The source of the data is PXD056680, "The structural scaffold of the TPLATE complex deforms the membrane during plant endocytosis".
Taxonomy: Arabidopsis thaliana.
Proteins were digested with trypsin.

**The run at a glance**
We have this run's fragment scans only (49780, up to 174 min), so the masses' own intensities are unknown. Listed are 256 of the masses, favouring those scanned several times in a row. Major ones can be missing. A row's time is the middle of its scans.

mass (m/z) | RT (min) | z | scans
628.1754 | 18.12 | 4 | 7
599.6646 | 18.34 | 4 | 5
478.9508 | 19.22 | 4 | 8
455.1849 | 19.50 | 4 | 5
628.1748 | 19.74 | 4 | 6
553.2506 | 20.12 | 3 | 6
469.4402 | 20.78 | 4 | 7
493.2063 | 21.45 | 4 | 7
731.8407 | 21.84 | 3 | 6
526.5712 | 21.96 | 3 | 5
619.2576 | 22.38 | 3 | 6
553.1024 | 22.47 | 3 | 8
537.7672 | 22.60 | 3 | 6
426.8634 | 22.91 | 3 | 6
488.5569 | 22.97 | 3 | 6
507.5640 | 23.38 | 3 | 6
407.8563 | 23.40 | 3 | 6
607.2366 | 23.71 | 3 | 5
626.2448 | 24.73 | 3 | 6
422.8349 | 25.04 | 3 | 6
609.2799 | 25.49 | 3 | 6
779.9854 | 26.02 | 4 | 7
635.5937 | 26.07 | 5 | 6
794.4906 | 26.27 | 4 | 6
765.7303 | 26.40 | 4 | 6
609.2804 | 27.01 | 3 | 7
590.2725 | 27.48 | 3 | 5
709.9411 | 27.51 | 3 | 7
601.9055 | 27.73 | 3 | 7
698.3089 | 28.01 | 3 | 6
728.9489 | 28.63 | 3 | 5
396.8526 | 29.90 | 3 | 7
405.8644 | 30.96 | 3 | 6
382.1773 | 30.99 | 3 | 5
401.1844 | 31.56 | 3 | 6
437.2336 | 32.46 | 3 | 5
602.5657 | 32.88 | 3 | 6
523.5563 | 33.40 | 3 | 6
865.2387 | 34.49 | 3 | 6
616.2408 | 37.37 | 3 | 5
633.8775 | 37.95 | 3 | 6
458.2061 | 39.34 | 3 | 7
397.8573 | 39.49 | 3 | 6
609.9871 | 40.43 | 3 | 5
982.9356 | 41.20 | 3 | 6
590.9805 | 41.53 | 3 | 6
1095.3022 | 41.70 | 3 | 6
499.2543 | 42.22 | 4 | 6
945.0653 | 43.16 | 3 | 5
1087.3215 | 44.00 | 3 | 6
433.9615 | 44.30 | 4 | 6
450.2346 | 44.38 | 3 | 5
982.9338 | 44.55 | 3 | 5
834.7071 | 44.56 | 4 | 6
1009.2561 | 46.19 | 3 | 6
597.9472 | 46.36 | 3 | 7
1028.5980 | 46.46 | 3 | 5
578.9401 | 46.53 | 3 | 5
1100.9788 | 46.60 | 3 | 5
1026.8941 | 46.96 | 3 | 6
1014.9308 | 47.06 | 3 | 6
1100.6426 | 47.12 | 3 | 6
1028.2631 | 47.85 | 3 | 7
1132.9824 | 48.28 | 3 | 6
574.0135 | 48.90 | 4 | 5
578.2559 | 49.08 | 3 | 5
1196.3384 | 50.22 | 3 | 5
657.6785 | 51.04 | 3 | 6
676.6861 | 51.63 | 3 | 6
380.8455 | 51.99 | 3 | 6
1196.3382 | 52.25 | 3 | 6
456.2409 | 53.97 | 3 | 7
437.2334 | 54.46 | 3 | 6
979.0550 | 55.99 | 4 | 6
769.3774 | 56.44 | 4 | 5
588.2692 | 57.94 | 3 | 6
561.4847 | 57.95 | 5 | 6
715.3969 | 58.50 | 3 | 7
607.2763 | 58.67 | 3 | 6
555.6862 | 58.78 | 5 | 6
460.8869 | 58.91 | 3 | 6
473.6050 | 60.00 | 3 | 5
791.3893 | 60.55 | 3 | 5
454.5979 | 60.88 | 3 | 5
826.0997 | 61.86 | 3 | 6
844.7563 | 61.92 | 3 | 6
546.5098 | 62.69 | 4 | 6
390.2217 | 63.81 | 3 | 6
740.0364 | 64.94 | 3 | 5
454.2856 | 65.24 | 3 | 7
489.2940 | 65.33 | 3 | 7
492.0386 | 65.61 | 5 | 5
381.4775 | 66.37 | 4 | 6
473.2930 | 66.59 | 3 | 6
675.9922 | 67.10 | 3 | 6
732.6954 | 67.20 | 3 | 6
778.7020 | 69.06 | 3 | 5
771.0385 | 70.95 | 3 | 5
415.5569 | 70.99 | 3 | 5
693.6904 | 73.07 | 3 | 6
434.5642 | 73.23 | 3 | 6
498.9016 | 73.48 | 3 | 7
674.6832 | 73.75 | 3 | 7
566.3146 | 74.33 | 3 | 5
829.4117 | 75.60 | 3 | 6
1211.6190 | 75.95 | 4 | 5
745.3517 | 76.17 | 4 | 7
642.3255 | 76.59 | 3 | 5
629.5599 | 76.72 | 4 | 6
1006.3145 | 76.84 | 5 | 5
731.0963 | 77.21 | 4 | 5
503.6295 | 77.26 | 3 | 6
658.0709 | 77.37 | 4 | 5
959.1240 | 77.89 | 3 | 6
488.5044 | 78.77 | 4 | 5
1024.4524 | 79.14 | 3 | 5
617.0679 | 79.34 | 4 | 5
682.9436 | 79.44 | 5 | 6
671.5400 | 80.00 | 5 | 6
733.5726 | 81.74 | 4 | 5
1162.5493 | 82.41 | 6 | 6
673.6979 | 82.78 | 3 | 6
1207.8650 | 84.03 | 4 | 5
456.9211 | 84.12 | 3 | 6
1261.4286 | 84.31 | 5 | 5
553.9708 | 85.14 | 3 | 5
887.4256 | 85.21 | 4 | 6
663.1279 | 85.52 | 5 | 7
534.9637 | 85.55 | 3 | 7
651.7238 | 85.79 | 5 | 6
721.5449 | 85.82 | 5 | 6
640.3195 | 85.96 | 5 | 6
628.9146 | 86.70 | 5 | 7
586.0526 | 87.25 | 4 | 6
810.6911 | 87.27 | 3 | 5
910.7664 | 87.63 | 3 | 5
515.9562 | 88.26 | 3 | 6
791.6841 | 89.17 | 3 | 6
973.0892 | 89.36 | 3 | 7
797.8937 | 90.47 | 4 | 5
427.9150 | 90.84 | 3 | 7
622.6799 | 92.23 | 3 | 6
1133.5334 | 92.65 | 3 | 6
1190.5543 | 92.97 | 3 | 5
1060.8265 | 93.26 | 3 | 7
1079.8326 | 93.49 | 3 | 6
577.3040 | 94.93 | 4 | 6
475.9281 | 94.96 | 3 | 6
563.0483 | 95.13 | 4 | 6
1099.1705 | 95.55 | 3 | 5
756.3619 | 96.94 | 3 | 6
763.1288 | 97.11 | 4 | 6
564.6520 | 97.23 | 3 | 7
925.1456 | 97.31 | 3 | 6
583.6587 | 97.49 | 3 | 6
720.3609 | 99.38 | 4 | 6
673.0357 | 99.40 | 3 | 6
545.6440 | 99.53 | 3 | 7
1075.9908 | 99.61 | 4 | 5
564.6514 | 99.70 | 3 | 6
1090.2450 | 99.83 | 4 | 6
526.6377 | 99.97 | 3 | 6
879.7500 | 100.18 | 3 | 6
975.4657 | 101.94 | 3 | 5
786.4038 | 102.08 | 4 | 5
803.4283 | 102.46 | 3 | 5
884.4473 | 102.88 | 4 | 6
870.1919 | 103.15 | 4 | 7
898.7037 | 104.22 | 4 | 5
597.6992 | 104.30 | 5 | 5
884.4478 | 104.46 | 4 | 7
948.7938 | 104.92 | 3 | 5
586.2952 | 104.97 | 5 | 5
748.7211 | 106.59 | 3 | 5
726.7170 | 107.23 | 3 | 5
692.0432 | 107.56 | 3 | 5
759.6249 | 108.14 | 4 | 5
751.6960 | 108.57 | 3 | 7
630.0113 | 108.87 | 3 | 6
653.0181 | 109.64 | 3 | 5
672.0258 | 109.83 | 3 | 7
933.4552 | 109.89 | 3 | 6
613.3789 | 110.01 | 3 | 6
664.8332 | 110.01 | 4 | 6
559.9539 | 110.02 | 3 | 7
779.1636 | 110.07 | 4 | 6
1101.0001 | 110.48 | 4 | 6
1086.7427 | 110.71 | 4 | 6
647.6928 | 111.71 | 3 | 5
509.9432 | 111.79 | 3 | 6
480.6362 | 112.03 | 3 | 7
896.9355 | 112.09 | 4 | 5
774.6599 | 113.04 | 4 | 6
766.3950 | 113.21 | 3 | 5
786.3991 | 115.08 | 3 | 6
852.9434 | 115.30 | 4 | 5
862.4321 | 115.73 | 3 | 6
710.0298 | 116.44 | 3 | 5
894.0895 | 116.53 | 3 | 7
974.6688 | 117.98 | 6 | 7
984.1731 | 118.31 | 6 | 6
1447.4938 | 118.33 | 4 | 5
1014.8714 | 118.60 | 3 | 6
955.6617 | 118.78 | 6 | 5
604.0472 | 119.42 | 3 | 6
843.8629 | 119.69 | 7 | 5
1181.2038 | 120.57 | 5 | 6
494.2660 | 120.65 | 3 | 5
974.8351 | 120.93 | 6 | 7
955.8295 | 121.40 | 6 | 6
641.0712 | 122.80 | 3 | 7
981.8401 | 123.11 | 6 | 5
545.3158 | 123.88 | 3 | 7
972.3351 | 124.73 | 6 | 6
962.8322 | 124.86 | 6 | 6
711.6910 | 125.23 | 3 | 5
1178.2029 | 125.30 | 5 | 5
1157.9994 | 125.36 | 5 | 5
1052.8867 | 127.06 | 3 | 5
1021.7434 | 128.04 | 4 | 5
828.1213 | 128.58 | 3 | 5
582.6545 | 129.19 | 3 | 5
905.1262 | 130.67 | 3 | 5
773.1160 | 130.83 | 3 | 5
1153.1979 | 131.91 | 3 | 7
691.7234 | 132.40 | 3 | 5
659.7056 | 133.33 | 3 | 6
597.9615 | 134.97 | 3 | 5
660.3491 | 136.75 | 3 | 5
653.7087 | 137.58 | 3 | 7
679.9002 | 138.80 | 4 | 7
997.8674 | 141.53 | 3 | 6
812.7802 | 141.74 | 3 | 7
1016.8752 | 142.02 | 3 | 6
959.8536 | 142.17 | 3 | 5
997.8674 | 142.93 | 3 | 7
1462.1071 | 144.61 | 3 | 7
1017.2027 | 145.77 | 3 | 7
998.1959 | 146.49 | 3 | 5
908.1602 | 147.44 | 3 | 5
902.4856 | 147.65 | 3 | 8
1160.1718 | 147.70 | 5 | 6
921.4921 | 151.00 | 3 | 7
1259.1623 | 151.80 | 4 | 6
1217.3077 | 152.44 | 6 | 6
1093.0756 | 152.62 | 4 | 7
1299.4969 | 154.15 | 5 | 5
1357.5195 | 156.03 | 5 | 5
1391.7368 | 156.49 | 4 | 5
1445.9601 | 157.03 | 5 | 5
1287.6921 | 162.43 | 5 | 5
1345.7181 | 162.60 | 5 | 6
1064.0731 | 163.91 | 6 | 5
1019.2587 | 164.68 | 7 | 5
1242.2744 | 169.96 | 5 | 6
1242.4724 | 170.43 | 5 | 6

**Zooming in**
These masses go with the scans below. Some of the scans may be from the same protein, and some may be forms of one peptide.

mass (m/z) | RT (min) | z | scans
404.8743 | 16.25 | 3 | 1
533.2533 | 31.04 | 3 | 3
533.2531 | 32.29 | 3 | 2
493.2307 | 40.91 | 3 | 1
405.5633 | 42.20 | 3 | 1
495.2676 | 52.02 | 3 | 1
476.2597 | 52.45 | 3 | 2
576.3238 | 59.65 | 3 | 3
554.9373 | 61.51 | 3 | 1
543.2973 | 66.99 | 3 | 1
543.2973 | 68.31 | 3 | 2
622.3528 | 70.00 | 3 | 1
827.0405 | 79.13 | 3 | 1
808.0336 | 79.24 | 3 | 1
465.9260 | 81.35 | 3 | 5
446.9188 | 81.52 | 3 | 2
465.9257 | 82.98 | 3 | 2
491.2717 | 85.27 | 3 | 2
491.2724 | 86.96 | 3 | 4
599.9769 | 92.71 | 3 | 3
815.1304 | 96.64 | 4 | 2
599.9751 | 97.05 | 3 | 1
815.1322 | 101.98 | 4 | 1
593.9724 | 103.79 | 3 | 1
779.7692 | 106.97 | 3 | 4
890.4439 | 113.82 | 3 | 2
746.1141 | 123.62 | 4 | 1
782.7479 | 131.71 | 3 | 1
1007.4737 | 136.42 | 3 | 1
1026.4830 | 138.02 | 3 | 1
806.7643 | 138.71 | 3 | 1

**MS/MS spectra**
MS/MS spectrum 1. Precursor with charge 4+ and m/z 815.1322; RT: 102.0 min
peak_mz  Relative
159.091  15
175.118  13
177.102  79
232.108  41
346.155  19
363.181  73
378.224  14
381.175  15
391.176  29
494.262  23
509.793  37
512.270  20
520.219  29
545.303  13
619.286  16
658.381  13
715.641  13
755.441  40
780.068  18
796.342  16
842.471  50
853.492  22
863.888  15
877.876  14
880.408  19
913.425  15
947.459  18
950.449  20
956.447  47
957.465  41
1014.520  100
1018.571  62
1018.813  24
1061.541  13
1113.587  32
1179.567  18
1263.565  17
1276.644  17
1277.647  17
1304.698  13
Candidate sequences:
  [Carbamidomethyl]-FWEVIC[Carbamidomethyl]DEHGIDHTGQYVGDSPLQLER (very weak)
Annotated peaks: 159.091 Imm-W, 175.118 y1, 177.102 a1, 363.181 a2, 378.224 y6^2, 391.176 b2, 520.219 b3, 545.303 y4, 619.286 b4, 658.381 y5, 715.641 b17^3, 755.441 y6, 842.471 y7, 880.408 y23^3, 913.425 y24^3, 956.447 y25^3, 1014.520 y9, 1113.587 y10, 1263.565 y22^2, 1276.644 y11, 1277.647 y11 iso1

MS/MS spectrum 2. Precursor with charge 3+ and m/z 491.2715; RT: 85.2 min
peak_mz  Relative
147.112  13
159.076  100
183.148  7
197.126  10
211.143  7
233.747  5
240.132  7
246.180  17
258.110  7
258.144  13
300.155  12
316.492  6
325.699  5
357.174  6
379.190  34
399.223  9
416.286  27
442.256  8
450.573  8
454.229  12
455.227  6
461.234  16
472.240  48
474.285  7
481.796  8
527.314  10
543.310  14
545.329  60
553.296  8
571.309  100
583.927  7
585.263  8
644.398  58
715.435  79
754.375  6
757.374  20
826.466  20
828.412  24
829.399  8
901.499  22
Candidate sequences:
  KEDVVE[Carbamidomethyl]AVEGIVK (strong)
Annotated peaks: 147.112 y1, 240.132 b2-H2O, 246.180 y2, 258.110 internal-E[Carbamidomethyl]A, 258.144 b2, 300.155 internal-AVE, 357.174 internal-VE[Carbamidomethyl]A, 379.190 b6^2, 399.223 internal-VEGI, 416.286 y4, 454.229 b4-H2O, 472.240 b4, 527.314 y5-H2O, 543.310 a5, 545.329 y5, 553.296 b5-H2O, 571.309 b5, 644.398 y6, 715.435 y7, 757.374 b6, 828.412 b7, 901.499 y8

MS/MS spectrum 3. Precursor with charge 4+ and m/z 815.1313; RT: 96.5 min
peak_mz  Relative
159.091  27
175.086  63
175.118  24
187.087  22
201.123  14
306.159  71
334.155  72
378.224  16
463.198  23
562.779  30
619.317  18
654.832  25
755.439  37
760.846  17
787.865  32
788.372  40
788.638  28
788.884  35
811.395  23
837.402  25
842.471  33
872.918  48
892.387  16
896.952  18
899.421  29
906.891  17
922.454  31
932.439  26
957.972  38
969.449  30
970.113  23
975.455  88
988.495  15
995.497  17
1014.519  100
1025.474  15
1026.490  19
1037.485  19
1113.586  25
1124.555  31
Candidate sequences:
  FWEVIC[Carbamidomethyl]DEHGIDH[Carbamidomethyl]TGQYVGDSPLQLER (very weak)
  FWEVIC[Carbamidomethyl]DEH[Carbamidomethyl]GIDHTGQYVGDSPLQLER (very weak)
Annotated peaks (top candidate): 159.091 Imm-W, 175.118 y1, 306.159 a2, 334.155 b2, 378.224 y6^2, 463.198 b3, 755.439 y6, 842.471 y7, 899.421 y23^3, 932.439 y24^3, 975.455 y25^3, 1014.519 y9, 1037.485 y26^3, 1113.586 y10

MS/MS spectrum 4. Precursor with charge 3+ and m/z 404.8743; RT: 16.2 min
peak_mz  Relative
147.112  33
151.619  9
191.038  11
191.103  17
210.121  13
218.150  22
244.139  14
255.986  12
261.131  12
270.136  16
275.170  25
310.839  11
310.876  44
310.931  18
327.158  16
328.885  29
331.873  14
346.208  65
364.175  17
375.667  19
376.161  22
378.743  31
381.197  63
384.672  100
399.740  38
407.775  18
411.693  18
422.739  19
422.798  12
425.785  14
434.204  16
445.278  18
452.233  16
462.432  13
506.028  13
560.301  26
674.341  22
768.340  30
Candidate sequences:
  SRHASNDVAGAK (very strong)
Annotated peaks: 147.112 y1, 191.103 b3^2, 218.150 y2, 244.139 b2, 261.131 b5-H2O^2, 270.136 b5^2, 275.170 y3, 327.158 b6^2, 346.208 y4, 364.175 b3-NH3, 375.667 b7-H2O^2, 376.161 b7-NH3^2, 381.197 b3, 384.672 b7^2, 434.204 b8^2, 445.278 y5, 452.233 b4, 560.301 y6, 674.341 y7, 768.340 b7

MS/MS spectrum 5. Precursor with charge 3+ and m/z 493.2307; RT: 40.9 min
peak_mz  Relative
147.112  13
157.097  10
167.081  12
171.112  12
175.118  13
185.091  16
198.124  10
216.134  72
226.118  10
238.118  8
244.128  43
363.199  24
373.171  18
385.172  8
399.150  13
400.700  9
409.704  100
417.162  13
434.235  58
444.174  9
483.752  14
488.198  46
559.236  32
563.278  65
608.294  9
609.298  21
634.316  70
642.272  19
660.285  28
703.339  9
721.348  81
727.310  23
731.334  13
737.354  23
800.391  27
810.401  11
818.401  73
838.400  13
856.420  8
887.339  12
Candidate sequences:
  [Carbamidomethyl]-SVEDATPSAEATSR (moderate)
Annotated peaks: 157.097 internal-PS-CO, 167.081 internal-PS-H2O, 175.118 y1, 185.091 internal-PS, 216.134 a2, 226.118 b2-H2O, 244.128 b2, 363.199 y3, 373.171 b3, 385.172 internal-DATP, 400.700 y8-H2O^2, 409.704 y8^2, 417.162 internal-EDAT, 434.235 y4, 488.198 b4, 559.236 b5, 563.278 y5, 634.316 y6, 642.272 b6-H2O, 660.285 b6, 703.339 y7-H2O, 721.348 y7, 800.391 y8-H2O, 818.401 y8

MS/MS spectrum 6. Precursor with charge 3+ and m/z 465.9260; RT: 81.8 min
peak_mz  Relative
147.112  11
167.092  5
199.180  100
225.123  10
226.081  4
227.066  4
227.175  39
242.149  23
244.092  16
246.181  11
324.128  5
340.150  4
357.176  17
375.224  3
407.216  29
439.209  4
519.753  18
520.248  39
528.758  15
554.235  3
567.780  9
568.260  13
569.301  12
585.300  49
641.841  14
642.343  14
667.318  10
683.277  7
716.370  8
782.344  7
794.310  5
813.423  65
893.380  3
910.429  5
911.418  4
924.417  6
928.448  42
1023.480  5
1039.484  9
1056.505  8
Candidate sequences:
  LLLQDPFH[Carbamidomethyl]EVK (strong)
Annotated peaks: 147.112 y1, 199.180 a2, 227.175 b2, 242.149 internal-LQ, 244.092 internal-QD, 246.181 y2, 324.128 internal-H[Carbamidomethyl]E, 357.176 internal-LQD, 375.224 y3, 407.216 y6^2, 439.209 internal-PFH[Carbamidomethyl], 519.753 y8-H2O^2, 520.248 y8-NH3^2, 528.758 y8^2, 554.235 internal-DPFH[Carbamidomethyl], 569.301 y4, 585.300 y9^2, 641.841 y10^2, 642.343 y10^2 iso1, 667.318 internal-PFH[Carbamidomethyl]EV, 716.370 y5, 813.423 y6, 911.418 y7-NH3, 928.448 y7, 1039.484 y8-NH3, 1056.505 y8

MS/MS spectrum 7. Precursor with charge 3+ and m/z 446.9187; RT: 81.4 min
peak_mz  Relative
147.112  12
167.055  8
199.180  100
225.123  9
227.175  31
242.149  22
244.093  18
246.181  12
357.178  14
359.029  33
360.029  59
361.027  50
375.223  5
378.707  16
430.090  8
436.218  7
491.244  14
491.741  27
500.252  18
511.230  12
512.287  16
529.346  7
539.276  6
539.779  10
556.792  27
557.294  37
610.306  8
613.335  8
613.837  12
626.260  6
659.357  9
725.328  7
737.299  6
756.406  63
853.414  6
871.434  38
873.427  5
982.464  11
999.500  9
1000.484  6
Relative to scan 6, this peptide measures about 57.02 Da lighter. The peaks in common include that scan's b2, y1, y2 and y3. Moved by the same mass, divided by the ion's charge: scan 6's y4 to 512.287, y5 to 659.357, y6 to 756.406, y6^2 to 378.707, y7 to 871.434.
Candidate sequences:
  LLLQDPFHEVK (very strong)
Annotated peaks: 147.112 y1, 199.180 a2, 227.175 b2, 242.149 internal-LQ, 244.093 internal-QD, 246.181 y2, 357.178 internal-LQD, 375.223 y3, 378.707 y6^2, 436.218 y7^2, 491.244 y8-H2O^2, 491.741 y8-NH3^2, 500.252 y8^2, 511.230 internal-PFHE, 512.287 y4, 556.792 y9^2, 557.294 y9^2 iso1, 613.335 y10^2, 613.837 y10^2 iso1, 659.357 y5, 756.406 y6, 853.414 y7-H2O, 871.434 y7, 982.464 y8-NH3, 999.500 y8

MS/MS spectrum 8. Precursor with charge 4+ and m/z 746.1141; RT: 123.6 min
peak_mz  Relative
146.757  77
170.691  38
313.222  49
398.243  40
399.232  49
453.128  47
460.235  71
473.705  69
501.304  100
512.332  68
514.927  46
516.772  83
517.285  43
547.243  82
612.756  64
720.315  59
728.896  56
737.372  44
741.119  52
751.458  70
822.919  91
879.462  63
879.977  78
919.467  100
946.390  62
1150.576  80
Candidate sequences:
  EHHDDLAQFMLGMGYATEALHLPGISK (strong)
Annotated peaks: 473.705 b8^2, 501.304 y5, 547.243 b9^2, 612.756 b10^2, 728.896 y14^2, 751.458 y7, 822.919 y16^2, 879.462 y17^2, 946.390 b8

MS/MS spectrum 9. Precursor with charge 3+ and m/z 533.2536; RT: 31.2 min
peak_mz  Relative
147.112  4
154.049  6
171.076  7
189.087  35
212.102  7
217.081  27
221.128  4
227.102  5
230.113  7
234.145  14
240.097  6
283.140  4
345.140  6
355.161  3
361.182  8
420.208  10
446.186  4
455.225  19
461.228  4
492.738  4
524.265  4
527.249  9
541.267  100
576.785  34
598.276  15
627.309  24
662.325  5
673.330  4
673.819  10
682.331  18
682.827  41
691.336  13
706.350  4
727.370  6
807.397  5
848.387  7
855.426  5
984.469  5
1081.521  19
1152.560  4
Candidate sequences:
  SEQTAPEQH[Carbamidomethyl]IGESK (moderate)
  SEQTAPEQHIGE[Carbamidomethyl]SK (very weak)
Annotated peaks (top candidate): 147.112 y1, 189.087 a2, 212.102 internal-QT-H2O, 217.081 b2, 227.102 internal-PE, 230.113 internal-QT, 234.145 y2, 345.140 b3, 355.161 internal-PEQ, 420.208 y4, 446.186 b4, 461.228 y12^3, 492.738 y8^2, 527.249 p-H2O^3, 541.267 y9^2, 576.785 y10^2, 627.309 y11^2, 662.325 internal-PEQH[Carbamidomethyl]I, 682.331 y12-H2O^2, 682.827 y12-NH3^2, 691.336 y12^2, 727.370 y6, 855.426 y7, 984.469 y8, 1081.521 y9, 1152.560 y10

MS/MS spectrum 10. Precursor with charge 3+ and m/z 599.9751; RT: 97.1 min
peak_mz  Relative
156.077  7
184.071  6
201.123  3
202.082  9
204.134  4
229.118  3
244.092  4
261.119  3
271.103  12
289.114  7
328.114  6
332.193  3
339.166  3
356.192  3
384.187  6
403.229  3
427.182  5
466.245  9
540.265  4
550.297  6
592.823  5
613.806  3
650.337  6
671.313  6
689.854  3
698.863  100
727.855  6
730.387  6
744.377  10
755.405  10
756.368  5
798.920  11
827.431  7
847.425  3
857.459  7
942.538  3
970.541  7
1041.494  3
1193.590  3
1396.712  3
Candidate sequences:
  [Carbamidomethyl]-SGSLKLYYREYFSK (weak)
Annotated peaks: 184.071 b2-H2O, 201.123 internal-SL, 202.082 b2, 261.119 a3, 271.103 b3-H2O, 289.114 b3, 384.187 b4-H2O, 689.854 y10-H2O^2, 698.863 y10^2, 755.405 y11^2, 798.920 y12^2, 827.431 y13^2, 1396.712 y10

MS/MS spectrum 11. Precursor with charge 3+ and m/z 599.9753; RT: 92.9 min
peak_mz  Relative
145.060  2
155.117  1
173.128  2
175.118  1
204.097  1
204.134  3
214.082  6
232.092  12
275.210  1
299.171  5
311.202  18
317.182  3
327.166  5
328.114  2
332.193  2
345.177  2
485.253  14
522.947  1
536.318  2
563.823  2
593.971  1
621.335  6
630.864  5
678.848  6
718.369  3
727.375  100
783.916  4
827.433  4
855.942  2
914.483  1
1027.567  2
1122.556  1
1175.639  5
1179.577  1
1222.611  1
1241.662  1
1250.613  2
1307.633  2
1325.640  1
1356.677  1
Candidate sequences:
  SGSLKLYYREYFSK[Carbamidomethyl] (very weak)
  SGSLKLYYRE[Carbamidomethyl]YFSK (very weak)
Annotated peaks (top candidate): 145.060 b2, 204.097 a3, 204.134 y1, 214.082 b3-H2O, 232.092 b3, 317.182 a4, 327.166 b4-H2O, 345.177 b4, 522.947 y11^3, 593.971 p-H2O^3, 718.369 y10-H2O^2, 727.375 y10^2, 783.916 y11^2, 827.433 y12^2, 855.942 y13^2, 1307.633 y9-H2O, 1325.640 y9

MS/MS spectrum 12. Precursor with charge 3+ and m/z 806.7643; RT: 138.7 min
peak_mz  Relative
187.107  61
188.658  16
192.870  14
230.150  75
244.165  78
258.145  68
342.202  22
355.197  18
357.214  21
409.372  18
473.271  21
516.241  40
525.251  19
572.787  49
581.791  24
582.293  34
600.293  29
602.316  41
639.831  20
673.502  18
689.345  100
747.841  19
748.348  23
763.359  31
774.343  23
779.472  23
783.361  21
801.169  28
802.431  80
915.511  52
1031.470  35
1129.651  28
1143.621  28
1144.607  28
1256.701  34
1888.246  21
Candidate sequences:
  [Carbamidomethyl]-TVVDQYGQTILDLLLSETQPK (weak)
Annotated peaks: 230.150 a2, 244.165 y2, 258.145 b2, 342.202 internal-ILD, 355.197 y3-NH3, 357.214 b3, 473.271 y4, 582.293 b5-H2O, 600.293 b5, 602.316 y5, 689.345 y6, 763.359 b6, 802.431 y7, 915.511 y8, 1031.470 b9-H2O, 1143.621 y10, 1256.701 y11

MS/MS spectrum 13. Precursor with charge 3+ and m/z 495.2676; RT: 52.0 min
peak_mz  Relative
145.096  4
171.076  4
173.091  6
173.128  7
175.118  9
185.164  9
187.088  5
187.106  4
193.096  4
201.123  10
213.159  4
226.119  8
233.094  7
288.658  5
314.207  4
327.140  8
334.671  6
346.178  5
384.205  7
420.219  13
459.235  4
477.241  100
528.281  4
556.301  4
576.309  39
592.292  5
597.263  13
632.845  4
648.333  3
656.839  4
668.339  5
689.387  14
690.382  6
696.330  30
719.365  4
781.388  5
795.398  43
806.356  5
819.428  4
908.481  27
Candidate sequences:
  STVH[Carbamidomethyl]DVVLVGGSTR (weak)
  [Carbamidomethyl]-STVHDVVLVGGSTR (very weak)
  STVHD[Carbamidomethyl]VVLVGGSTR (very weak)
Annotated peaks (top candidate): 171.076 b2-H2O, 173.128 internal-TV-CO, 175.118 y1, 185.164 internal-VL-CO, 201.123 internal-TV, 213.159 internal-VL, 288.658 y6^2, 420.219 y4, 459.235 y5-H2O, 477.241 y5, 576.309 y6, 597.263 b5, 668.339 a6, 689.387 y7, 696.330 b6, 795.398 b7, 908.481 b8

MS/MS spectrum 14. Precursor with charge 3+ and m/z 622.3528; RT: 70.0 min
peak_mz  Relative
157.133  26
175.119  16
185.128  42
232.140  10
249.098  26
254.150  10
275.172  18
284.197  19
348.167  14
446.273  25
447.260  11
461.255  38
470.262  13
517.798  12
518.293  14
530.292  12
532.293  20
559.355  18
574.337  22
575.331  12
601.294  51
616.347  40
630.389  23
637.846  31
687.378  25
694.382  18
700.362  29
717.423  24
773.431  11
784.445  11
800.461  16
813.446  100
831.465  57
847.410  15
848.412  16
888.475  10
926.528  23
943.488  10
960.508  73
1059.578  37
Candidate sequences:
  QHVIIPNHILVPEAER (very strong)
Annotated peaks: 175.119 y1, 249.098 b2-NH3, 348.167 b3-NH3, 461.255 b4-NH3, 470.262 b8^2, 517.798 b9-H2O^2, 518.293 b9-NH3^2, 532.293 y9^2, 574.337 b5-NH3, 575.331 internal-PNHIL, 601.294 y5, 616.347 p-H2O^3, 637.846 y11^2, 694.382 y12^2, 700.362 y6, 784.445 b7-H2O, 800.461 y14^2, 813.446 y7, 926.528 y8

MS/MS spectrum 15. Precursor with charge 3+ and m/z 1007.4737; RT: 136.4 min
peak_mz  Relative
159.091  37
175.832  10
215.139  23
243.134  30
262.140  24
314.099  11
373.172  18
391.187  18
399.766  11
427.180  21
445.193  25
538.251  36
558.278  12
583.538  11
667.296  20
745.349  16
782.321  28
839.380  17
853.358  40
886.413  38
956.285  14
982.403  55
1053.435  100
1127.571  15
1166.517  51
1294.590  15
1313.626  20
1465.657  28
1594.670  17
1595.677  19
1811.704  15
Candidate sequences:
  IEDSIEQAIQWLEGNQLAEADEFEDK (very strong)
Annotated peaks: 159.091 Imm-W, 215.139 a2, 243.134 b2, 262.140 y2, 373.172 y3-H2O, 391.187 y3, 427.180 y7^2, 445.193 b4, 538.251 y4, 558.278 b5, 667.296 y5, 782.321 y6, 853.358 y7, 886.413 b8, 982.403 y8, 1053.435 y9, 1127.571 b10, 1166.517 y10, 1294.590 y11, 1313.626 b11, 1465.657 y13, 1594.670 y14, 1595.677 y14 iso1

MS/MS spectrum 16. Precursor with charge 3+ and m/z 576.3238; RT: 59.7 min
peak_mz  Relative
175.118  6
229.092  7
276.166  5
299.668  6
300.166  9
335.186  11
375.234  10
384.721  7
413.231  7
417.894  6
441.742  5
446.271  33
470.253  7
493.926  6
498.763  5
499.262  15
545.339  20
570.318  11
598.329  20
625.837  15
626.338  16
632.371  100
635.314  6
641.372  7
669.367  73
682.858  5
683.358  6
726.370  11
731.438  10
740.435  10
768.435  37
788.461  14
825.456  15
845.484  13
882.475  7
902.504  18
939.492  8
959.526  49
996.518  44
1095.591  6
Candidate sequences:
  RVNEVAVGGGGVSVAVTR (very strong)
Annotated peaks: 175.118 y1, 229.092 internal-GGGG, 276.166 y2, 299.668 b5^2, 335.186 b6^2, 375.234 y3, 384.721 b7^2, 413.231 b8^2, 441.742 b9^2, 446.271 y4, 470.253 b10^2, 498.763 b11^2, 499.262 b4, 545.339 y5, 570.318 p-H2O^3, 598.329 b5, 632.371 y6, 641.372 a6, 669.367 b6, 731.438 y7, 740.435 a7, 768.435 b7, 788.461 y8, 825.456 b8, 845.484 y9, 882.475 b9, 902.504 y10, 939.492 b10, 959.526 y11, 996.518 b11, 1095.591 b12

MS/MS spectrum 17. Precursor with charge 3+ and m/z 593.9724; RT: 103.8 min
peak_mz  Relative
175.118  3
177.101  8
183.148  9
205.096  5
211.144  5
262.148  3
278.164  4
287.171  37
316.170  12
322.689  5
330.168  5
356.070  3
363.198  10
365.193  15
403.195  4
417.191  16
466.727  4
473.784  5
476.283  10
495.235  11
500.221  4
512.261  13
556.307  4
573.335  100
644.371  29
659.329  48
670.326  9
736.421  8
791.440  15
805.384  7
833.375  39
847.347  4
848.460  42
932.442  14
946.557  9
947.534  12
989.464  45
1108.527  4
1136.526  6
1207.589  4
Candidate sequences: none found

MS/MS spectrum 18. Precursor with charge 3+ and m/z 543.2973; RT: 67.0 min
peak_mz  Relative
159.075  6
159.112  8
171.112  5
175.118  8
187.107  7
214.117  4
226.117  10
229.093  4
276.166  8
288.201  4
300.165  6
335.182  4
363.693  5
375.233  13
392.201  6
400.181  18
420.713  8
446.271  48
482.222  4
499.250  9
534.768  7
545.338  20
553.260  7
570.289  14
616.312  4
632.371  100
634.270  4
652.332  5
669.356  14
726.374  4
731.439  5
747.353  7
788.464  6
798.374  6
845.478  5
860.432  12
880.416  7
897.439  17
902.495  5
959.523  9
Relative to scan 16, this peptide measures about 99.08 Da lighter. Shared peaks include scan 16's y4, y5, y6, y7, y8, y9, y10 and y11. Shifted by that mass: that scan's b4 to 400.181 (b3 here), b5 to 499.250 (b4 here), b6 to 570.289 (b5 here), b7 to 669.356 (b6 here), b8 to 726.374 (b7 here).
Candidate sequences:
  VNE[Carbamidomethyl]VAVGGGGVSVAVTR (moderate)
  [Carbamidomethyl]-VNEVAVGGGGVSVAVTR (very weak)
Annotated peaks (top candidate): 159.112 internal-VS-CO, 171.112 internal-VA, 175.118 y1, 187.107 internal-VS, 214.117 b2, 229.093 internal-GGGG, 276.166 y2, 375.233 y3, 400.181 b3, 446.271 y4, 482.222 b4-NH3, 499.250 b4, 545.338 y5, 553.260 b5-NH3, 570.289 b5, 632.371 y6, 652.332 b6-NH3, 669.356 b6, 726.374 b7, 731.439 y7, 788.464 y8, 845.478 y9, 880.416 b10-NH3, 897.439 b10, 902.495 y10, 959.523 y11

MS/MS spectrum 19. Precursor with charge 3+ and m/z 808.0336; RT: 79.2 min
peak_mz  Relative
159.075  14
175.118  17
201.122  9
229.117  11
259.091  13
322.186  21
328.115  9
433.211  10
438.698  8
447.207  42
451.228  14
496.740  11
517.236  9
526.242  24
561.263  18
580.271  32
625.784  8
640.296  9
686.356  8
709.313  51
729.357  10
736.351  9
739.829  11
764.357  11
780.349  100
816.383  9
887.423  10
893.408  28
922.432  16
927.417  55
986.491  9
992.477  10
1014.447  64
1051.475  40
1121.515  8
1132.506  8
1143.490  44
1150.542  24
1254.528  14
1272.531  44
Candidate sequences:
  SAPLSHNSQEVEESFAEEEFR (very strong)
Annotated peaks: 159.075 b2, 175.118 y1, 201.122 internal-LS, 229.117 internal-EV, 259.091 internal-EE, 322.186 y2, 451.228 y3, 517.236 b10-H2O^2, 526.242 b10^2, 580.271 y4, 640.296 b12^2, 709.313 y5, 780.349 y6, 922.432 b9, 927.417 y7, 1014.447 y8, 1051.475 b10, 1132.506 y19^2, 1143.490 y9, 1150.542 b11, 1254.528 y10-H2O, 1272.531 y10

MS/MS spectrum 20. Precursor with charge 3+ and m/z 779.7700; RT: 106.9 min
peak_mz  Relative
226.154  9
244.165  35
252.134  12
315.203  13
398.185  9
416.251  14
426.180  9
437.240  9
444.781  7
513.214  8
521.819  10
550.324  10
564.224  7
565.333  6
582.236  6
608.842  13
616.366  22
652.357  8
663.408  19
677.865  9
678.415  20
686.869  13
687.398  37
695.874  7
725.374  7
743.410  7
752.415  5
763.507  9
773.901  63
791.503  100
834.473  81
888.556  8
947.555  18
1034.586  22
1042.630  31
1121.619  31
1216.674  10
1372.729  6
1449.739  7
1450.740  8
Candidate sequences: not identified

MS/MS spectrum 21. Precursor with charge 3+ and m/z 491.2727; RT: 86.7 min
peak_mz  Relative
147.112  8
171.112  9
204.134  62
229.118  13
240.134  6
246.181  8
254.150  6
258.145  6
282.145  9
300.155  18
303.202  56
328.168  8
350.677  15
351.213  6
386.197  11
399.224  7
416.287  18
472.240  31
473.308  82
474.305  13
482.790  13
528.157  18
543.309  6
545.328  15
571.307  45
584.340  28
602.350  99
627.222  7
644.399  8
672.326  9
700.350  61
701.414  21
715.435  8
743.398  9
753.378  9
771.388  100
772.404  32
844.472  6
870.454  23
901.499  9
The same precursor as scan 2, but 2 min later. A modification may sit on another residue here, which would move the fragments between the two sites. Shared peaks include scan 2's b2, b4, b5 and y8.
Candidate sequences:
  KEDVVEAVEGIVK[Carbamidomethyl] (weak)
  KEDVVEAVE[Carbamidomethyl]GIVK (very weak)
Annotated peaks (top candidate): 171.112 internal-AV, 204.134 y1, 229.118 internal-VE, 240.134 b2-H2O, 258.145 b2, 282.145 internal-VEA-H2O, 300.155 internal-VEA, 303.202 y2, 350.677 b6^2, 351.213 y6^2, 386.197 b7^2, 399.224 internal-VVEA, 416.287 y3, 472.240 b4, 473.308 y4, 543.309 a5, 571.307 b5, 584.340 y5-H2O, 602.350 y5, 700.350 b6, 701.414 y6, 753.378 b7-H2O, 771.388 b7, 870.454 b8, 901.499 y8

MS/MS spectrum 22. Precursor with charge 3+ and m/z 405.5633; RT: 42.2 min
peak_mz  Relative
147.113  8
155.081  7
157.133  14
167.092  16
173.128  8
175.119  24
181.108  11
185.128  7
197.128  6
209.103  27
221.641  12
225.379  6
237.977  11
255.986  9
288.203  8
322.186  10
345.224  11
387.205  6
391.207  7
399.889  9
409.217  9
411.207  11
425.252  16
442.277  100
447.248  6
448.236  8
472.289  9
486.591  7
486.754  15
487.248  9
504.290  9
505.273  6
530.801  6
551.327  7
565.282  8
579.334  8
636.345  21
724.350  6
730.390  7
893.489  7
Candidate sequences:
  HAISLNHPGIR (very strong)
Annotated peaks: 155.081 internal-PG, 157.133 internal-AI-CO, 175.119 y1, 181.108 a2, 185.128 internal-AI, 209.103 b2, 221.641 y4^2, 288.203 y2, 322.186 b3, 345.224 y3, 387.205 b7^2, 391.207 b4-H2O, 399.889 p-NH3^3, 409.217 b4, 425.252 y4-NH3, 442.277 y4, 447.248 y8^2, 504.290 b5-H2O, 530.801 y10-NH3^2, 579.334 y5, 636.345 b6, 893.489 y8

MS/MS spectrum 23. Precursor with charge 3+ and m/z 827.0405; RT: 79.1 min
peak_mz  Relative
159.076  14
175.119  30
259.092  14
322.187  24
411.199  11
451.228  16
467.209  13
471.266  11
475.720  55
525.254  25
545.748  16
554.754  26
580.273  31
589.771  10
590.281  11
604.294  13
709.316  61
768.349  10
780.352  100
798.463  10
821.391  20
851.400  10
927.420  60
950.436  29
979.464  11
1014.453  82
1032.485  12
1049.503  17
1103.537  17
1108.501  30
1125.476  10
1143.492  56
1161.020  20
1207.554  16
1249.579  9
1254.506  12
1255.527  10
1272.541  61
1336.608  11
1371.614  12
Relative to scan 19, this peptide measures about 57.02 Da heavier. Recurring here: that scan's y3, y4, y5, y6, y7, y8, y9 and y10. Moved by the same mass, divided by the ion's charge: that scan's b9 to 979.464, b10 to 1108.501, b10^2 to 554.754, y19^2 to 1161.020.
Candidate sequences:
  SAPLSH[Carbamidomethyl]NSQEVEESFAEEEFR (moderate)
Annotated peaks: 159.076 b2, 175.119 y1, 259.092 internal-EE, 322.187 y2, 451.228 y3, 545.748 b10-H2O^2, 554.754 b10^2, 580.273 y4, 604.294 b11^2, 709.316 y5, 780.352 y6, 851.400 b8, 927.420 y7, 979.464 b9, 1014.453 y8, 1108.501 b10, 1125.476 y9-H2O, 1143.492 y9, 1161.020 y19^2, 1255.527 y10-NH3, 1272.541 y10, 1336.608 b12, 1371.614 y11

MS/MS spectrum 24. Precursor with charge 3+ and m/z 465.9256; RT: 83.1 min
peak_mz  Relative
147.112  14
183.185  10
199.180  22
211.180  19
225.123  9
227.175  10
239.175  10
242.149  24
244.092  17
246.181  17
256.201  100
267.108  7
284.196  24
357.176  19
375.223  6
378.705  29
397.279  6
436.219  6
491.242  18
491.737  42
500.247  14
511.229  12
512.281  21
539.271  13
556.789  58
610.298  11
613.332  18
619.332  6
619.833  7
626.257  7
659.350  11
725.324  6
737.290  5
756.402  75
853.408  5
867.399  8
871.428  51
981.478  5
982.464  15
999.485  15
The same precursor as scan 6. A modification may sit on another residue here, which would move the fragments between the two sites. Recurring here: scan 6's y1, y2 and y3.
Candidate sequences:
  [Carbamidomethyl]-LLLQDPFHEVK (strong)
Annotated peaks: 147.112 y1, 199.180 internal-LL-CO, 227.175 internal-LL, 242.149 internal-LQ, 244.092 internal-QD, 246.181 y2, 256.201 a2, 267.108 internal-HE, 284.196 b2, 357.176 internal-LQD, 375.223 y3, 378.705 y6^2, 397.279 b3, 436.219 y7^2, 491.242 y8-H2O^2, 491.737 y8-NH3^2, 500.247 y8^2, 511.229 internal-PFHE, 512.281 y4, 556.789 y9^2, 610.298 internal-PFHEV, 613.332 y10^2, 659.350 y5, 756.402 y6, 871.428 y7, 981.478 y8-H2O, 982.464 y8-NH3, 999.485 y8

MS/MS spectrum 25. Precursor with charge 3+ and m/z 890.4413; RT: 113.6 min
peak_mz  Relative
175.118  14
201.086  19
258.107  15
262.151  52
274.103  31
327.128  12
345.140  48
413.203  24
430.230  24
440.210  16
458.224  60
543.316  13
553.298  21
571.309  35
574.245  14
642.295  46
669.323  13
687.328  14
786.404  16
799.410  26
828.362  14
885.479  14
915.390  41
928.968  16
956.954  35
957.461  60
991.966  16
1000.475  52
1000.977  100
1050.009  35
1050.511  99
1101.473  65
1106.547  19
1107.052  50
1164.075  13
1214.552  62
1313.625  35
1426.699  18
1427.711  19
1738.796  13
Candidate sequences: unknown

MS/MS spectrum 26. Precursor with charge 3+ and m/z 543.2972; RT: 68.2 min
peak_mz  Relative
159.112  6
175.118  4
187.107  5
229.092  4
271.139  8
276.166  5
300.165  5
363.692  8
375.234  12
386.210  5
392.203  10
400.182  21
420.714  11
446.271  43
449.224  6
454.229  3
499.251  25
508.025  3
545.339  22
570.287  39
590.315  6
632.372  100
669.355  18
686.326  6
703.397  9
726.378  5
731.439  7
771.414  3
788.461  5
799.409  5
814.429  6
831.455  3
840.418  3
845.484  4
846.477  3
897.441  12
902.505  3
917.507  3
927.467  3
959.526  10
Compared with scan 16, this peptide measures about 99.08 Da lighter. The peaks in common include scan 16's y4, y5, y6, y7, y8, y9, y10 and y11. Shifted by that mass: that scan's b4 to 400.182 (b3 here), b5 to 499.251 (b4 here), b6 to 570.287 (b5 here), b7 to 669.355 (b6 here), b8 to 726.378 (b7 here).
Candidate sequences:
  [Carbamidomethyl]-VNEVAVGGGGVSVAVTR (moderate)
Annotated peaks: 159.112 internal-VS-CO, 175.118 y1, 187.107 internal-VS, 229.092 internal-GGGG, 271.139 b2, 276.166 y2, 375.234 y3, 400.182 b3, 446.271 y4, 499.251 b4, 545.339 y5, 570.287 b5, 632.372 y6, 669.355 b6, 726.378 b7, 731.439 y7, 788.461 y8, 840.418 b9, 845.484 y9, 897.441 b10, 902.505 y10, 959.526 y11

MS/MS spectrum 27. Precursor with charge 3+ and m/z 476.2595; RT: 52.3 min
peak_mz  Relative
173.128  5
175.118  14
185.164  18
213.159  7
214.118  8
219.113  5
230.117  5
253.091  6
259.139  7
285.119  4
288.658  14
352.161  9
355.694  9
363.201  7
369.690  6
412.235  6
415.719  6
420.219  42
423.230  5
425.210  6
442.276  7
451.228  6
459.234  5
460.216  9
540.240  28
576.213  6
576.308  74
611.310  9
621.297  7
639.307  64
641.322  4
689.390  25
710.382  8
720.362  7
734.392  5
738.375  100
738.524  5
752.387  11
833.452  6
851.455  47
Candidate sequences:
  STVHDVVLVGGSTR (very strong)
Annotated peaks: 175.118 y1, 185.164 internal-VL-CO, 213.159 internal-VL, 214.118 internal-VGG, 230.117 y5-H2O^2, 253.091 internal-HD, 259.139 y2-NH3, 288.658 y6^2, 352.161 internal-VHD, 363.201 y3, 369.690 b7^2, 420.219 y4, 425.210 b4, 451.228 internal-VHDV, 459.234 y5-H2O, 460.216 y5-NH3, 540.240 b5, 576.308 y6, 611.310 a6, 621.297 b6-H2O, 639.307 b6, 689.390 y7, 710.382 a7, 720.362 b7-H2O, 738.375 b7, 833.452 b8-H2O, 851.455 b8

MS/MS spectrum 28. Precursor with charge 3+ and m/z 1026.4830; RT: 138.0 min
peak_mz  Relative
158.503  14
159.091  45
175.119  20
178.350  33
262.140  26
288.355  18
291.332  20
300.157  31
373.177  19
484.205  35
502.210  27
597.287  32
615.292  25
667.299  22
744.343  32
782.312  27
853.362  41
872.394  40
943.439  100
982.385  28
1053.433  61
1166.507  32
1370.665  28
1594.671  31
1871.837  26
Against scan 15, this peptide measures about 57.03 Da heavier. The peaks in common include that scan's y2, y5, y6, y7, y8, y9, y10 and y14. Shifted by that mass: scan 15's b2 to 300.157, b4 to 502.210, b5 to 615.292, b8 to 943.439, b11 to 1370.665.
Candidate sequences:
  [Carbamidomethyl]-IEDSIEQAIQWLEGNQLAEADEFEDK (moderate)
Annotated peaks: 159.091 Imm-W, 262.140 y2, 300.157 b2, 373.177 y3-H2O, 484.205 b4-H2O, 502.210 b4, 597.287 b5-H2O, 615.292 b5, 667.299 y5, 744.343 b6, 782.312 y6, 853.362 y7, 872.394 b7, 943.439 b8, 982.385 y8, 1053.433 y9, 1166.507 y10, 1370.665 b11, 1594.671 y14

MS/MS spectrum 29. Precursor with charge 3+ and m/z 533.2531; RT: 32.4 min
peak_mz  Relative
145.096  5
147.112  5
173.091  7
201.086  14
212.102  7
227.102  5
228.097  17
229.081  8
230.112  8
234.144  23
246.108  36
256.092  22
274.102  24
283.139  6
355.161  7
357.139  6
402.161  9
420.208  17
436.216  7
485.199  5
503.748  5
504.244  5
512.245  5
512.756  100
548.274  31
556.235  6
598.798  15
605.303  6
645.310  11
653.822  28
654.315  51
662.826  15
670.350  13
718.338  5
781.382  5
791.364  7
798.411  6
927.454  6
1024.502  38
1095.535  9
Candidate sequences:
  [Carbamidomethyl]-SEQTAPEQHIGESK (weak)
  SE[Carbamidomethyl]QTAPEQHIGESK (very weak)
Annotated peaks (top candidate): 147.112 y1, 173.091 y3-H2O^2, 212.102 internal-QT-H2O, 227.102 internal-PE, 230.112 internal-QT, 234.144 y2, 246.108 a2, 256.092 b2-H2O, 274.102 b2, 355.161 internal-PEQ, 402.161 b3, 420.208 y4, 485.199 b4-H2O, 503.748 y9-H2O^2, 504.244 y9-NH3^2, 512.756 y9^2, 548.274 y10^2, 556.235 b5-H2O, 598.798 y11^2, 605.303 internal-PEQHI, 653.822 y12-H2O^2, 654.315 y12-NH3^2, 662.826 y12^2, 670.350 y6, 718.338 y13-H2O^2, 781.382 y7-NH3, 798.411 y7, 927.454 y8, 1024.502 y9, 1095.535 y10

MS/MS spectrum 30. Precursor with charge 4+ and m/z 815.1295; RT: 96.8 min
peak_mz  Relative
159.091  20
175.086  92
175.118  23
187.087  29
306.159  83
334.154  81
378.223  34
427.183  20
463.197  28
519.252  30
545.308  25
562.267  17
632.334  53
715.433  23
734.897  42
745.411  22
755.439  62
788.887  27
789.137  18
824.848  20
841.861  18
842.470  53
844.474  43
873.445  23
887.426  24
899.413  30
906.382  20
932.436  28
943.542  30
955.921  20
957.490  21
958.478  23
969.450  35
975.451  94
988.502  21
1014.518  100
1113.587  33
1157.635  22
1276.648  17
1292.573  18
Candidate sequences:
  FWEVIC[Carbamidomethyl]DEHGIDH[Carbamidomethyl]TGQYVGDSPLQLER (very weak)
  FWEVIC[Carbamidomethyl]DEH[Carbamidomethyl]GIDHTGQYVGDSPLQLER (very weak)
Annotated peaks (top candidate): 159.091 Imm-W, 175.118 y1, 306.159 a2, 334.154 b2, 378.223 y6^2, 463.197 b3, 545.308 y4, 562.267 b4, 755.439 y6, 842.470 y7, 899.413 y23^3, 932.436 y24^3, 957.490 y8, 975.451 y25^3, 1014.518 y9, 1113.587 y10, 1276.648 y11

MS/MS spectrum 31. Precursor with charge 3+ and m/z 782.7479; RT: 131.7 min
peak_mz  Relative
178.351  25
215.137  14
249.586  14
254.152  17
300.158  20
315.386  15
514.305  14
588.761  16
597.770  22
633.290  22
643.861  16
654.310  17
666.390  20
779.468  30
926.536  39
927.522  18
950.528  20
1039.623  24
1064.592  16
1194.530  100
Candidate sequences:
  LEGLPGVLFILPDSYVDQENK (strong)
Annotated peaks: 215.137 a2, 254.152 internal-PGV, 300.158 b3, 514.305 internal-PGVLF, 588.761 y10-H2O^2, 597.770 y10^2, 633.290 y5, 654.310 y11^2, 666.390 b7, 779.468 b8, 926.536 b9, 1039.623 b10, 1194.530 y10

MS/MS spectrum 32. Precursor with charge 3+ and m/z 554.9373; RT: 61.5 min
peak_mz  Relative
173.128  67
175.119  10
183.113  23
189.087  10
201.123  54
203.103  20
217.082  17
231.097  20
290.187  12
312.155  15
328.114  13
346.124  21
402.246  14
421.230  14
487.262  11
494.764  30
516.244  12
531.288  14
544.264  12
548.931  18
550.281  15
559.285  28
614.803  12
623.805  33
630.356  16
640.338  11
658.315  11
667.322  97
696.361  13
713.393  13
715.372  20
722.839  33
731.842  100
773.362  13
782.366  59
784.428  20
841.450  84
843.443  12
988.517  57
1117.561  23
Candidate sequences:
  VTESEEVGAMVENLR (moderate)
Annotated peaks: 173.128 a2, 175.119 y1, 183.113 b2-H2O, 189.087 internal-ES-CO, 201.123 b2, 203.103 internal-TE-CO, 217.082 internal-ES, 231.097 internal-TE, 312.155 b3-H2O, 328.114 internal-ESE-H2O, 346.124 internal-ESE, 402.246 y3, 494.764 y9^2, 531.288 y4, 548.931 p-H2O^3, 550.281 y10-H2O^2, 559.285 y10^2, 614.803 y11-H2O^2, 623.805 y11^2, 630.356 y5, 658.315 y12-H2O^2, 667.322 y12^2, 722.839 y13-H2O^2, 731.842 y13^2, 773.362 y14-H2O^2, 782.366 y14^2, 988.517 y9, 1117.561 y10

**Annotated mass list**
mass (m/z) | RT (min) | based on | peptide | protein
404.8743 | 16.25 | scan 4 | SRHASNDVAGAK | Flocculation protein (DUF1296) (Q0WUY5)
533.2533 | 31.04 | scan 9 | SEQTAPEQH[Carbamidomethyl]IGESK (uncertain) | Flocculation protein (DUF1296) (Q0WUY5), if the peptide is right
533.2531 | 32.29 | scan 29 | [Carbamidomethyl]-SEQTAPEQHIGESK (only a guess) | Flocculation protein (DUF1296) (Q0WUY5), if the peptide is right
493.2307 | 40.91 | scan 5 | [Carbamidomethyl]-SVEDATPSAEATSR (uncertain) | Flocculation protein (DUF1296) (Q0WUY5), if the peptide is right
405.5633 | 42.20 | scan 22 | HAISLNHPGIR | TWD40-2
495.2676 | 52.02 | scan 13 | STVH[Carbamidomethyl]DVVLVGGSTR (uncertain) | HSP70-1, if the peptide is right
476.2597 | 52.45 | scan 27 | STVHDVVLVGGSTR | HSP70-1
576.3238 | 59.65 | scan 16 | RVNEVAVGGGGVSVAVTR | TWD40-2
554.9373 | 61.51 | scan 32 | VTESEEVGAMVENLR (uncertain) | -
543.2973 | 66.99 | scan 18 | VNE[Carbamidomethyl]VAVGGGGVSVAVTR (site uncertain) | TWD40-2
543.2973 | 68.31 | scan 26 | [Carbamidomethyl]-VNEVAVGGGGVSVAVTR (uncertain) | TWD40-2, if the peptide is right
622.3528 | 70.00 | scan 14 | QHVIIPNHILVPEAER | Flocculation protein (DUF1296) (Q0WUY5)
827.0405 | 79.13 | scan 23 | SAPLSH[Carbamidomethyl]NSQEVEESFAEEEFR (uncertain) | Flocculation protein (DUF1296) (Q0WUY5), if the peptide is right
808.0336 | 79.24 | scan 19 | SAPLSHNSQEVEESFAEEEFR | Flocculation protein (DUF1296) (Q0WUY5)
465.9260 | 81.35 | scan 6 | LLLQDPFH[Carbamidomethyl]EVK | Flocculation protein (DUF1296) (Q0WUY5)
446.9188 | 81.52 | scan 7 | LLLQDPFHEVK | Flocculation protein (DUF1296) (Q0WUY5)
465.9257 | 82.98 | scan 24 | [Carbamidomethyl]-LLLQDPFHEVK | Flocculation protein (DUF1296) (Q0WUY5)
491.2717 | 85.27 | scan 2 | KEDVVE[Carbamidomethyl]AVEGIVK | TWD40-2
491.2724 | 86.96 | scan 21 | KEDVVEAVEGIVK[Carbamidomethyl] (uncertain) | TWD40-2, if the peptide is right
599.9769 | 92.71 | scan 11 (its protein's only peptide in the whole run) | SGSLKLYYREYFSK[Carbamidomethyl] (only a guess) | At5g59680, if the peptide is right (rests on one peptide)
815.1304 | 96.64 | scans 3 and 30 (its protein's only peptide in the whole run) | FWEVIC[Carbamidomethyl]DEHGIDH[Carbamidomethyl]TGQYVGDSPLQLER (only a guess) | TUBB4, if the peptide is right (rests on one peptide)
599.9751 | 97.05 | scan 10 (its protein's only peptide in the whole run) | [Carbamidomethyl]-SGSLKLYYREYFSK (only a guess) | At5g59680, if the peptide is right (rests on one peptide)
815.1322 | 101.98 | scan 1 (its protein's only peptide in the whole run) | [Carbamidomethyl]-FWEVIC[Carbamidomethyl]DEHGIDHTGQYVGDSPLQLER (only a guess) | TUBB4, if the peptide is right (rests on one peptide)
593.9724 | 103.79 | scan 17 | unlabelled | -
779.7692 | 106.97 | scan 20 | unlabelled | -
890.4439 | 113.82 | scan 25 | unlabelled | -
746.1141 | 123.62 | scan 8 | EHHDDLAQFMLGMGYATEALHLPGISK | TWD40-2
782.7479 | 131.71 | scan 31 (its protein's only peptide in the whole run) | LEGLPGVLFILPDSYVDQENK | MORF5 (rests on one peptide)
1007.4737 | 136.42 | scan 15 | IEDSIEQAIQWLEGNQLAEADEFEDK | HSP70-1
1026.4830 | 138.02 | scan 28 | [Carbamidomethyl]-IEDSIEQAIQWLEGNQLAEADEFEDK (uncertain) | HSP70-1, if the peptide is right
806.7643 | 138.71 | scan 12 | [Carbamidomethyl]-TVVDQYGQTILDLLLSETQPK (uncertain) | APA1, if the peptide is right

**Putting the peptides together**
- Scans 2, 8, 16, 18 and 22: 5 peptides of Transducin/WD40 repeat-like superfamily protein (TWD40-2, F4KIH8). These scans cover residues 841-858, 890-900, 923-949 and 998-1010 of its 1377 residues. Scans 21 and 26 may belong here too.
- Scans 4, 6, 7, 14, 19 and 24: 4 peptides of Flocculation protein (DUF1296) (At3g07660, Q0WUY5). These scans cover residues 52-62, 100-111, 367-382 and 410-430 of its 841 residues. Scans 5, 9, 23 and 29 may belong here too.
- Scans 15 and 27: 2 peptides of Heat shock 70 kDa protein 1 (HSP70-1, P22953). These scans cover residues 335-348 and 576-601 of its 651 residues. Scans 13 and 28 may belong here too.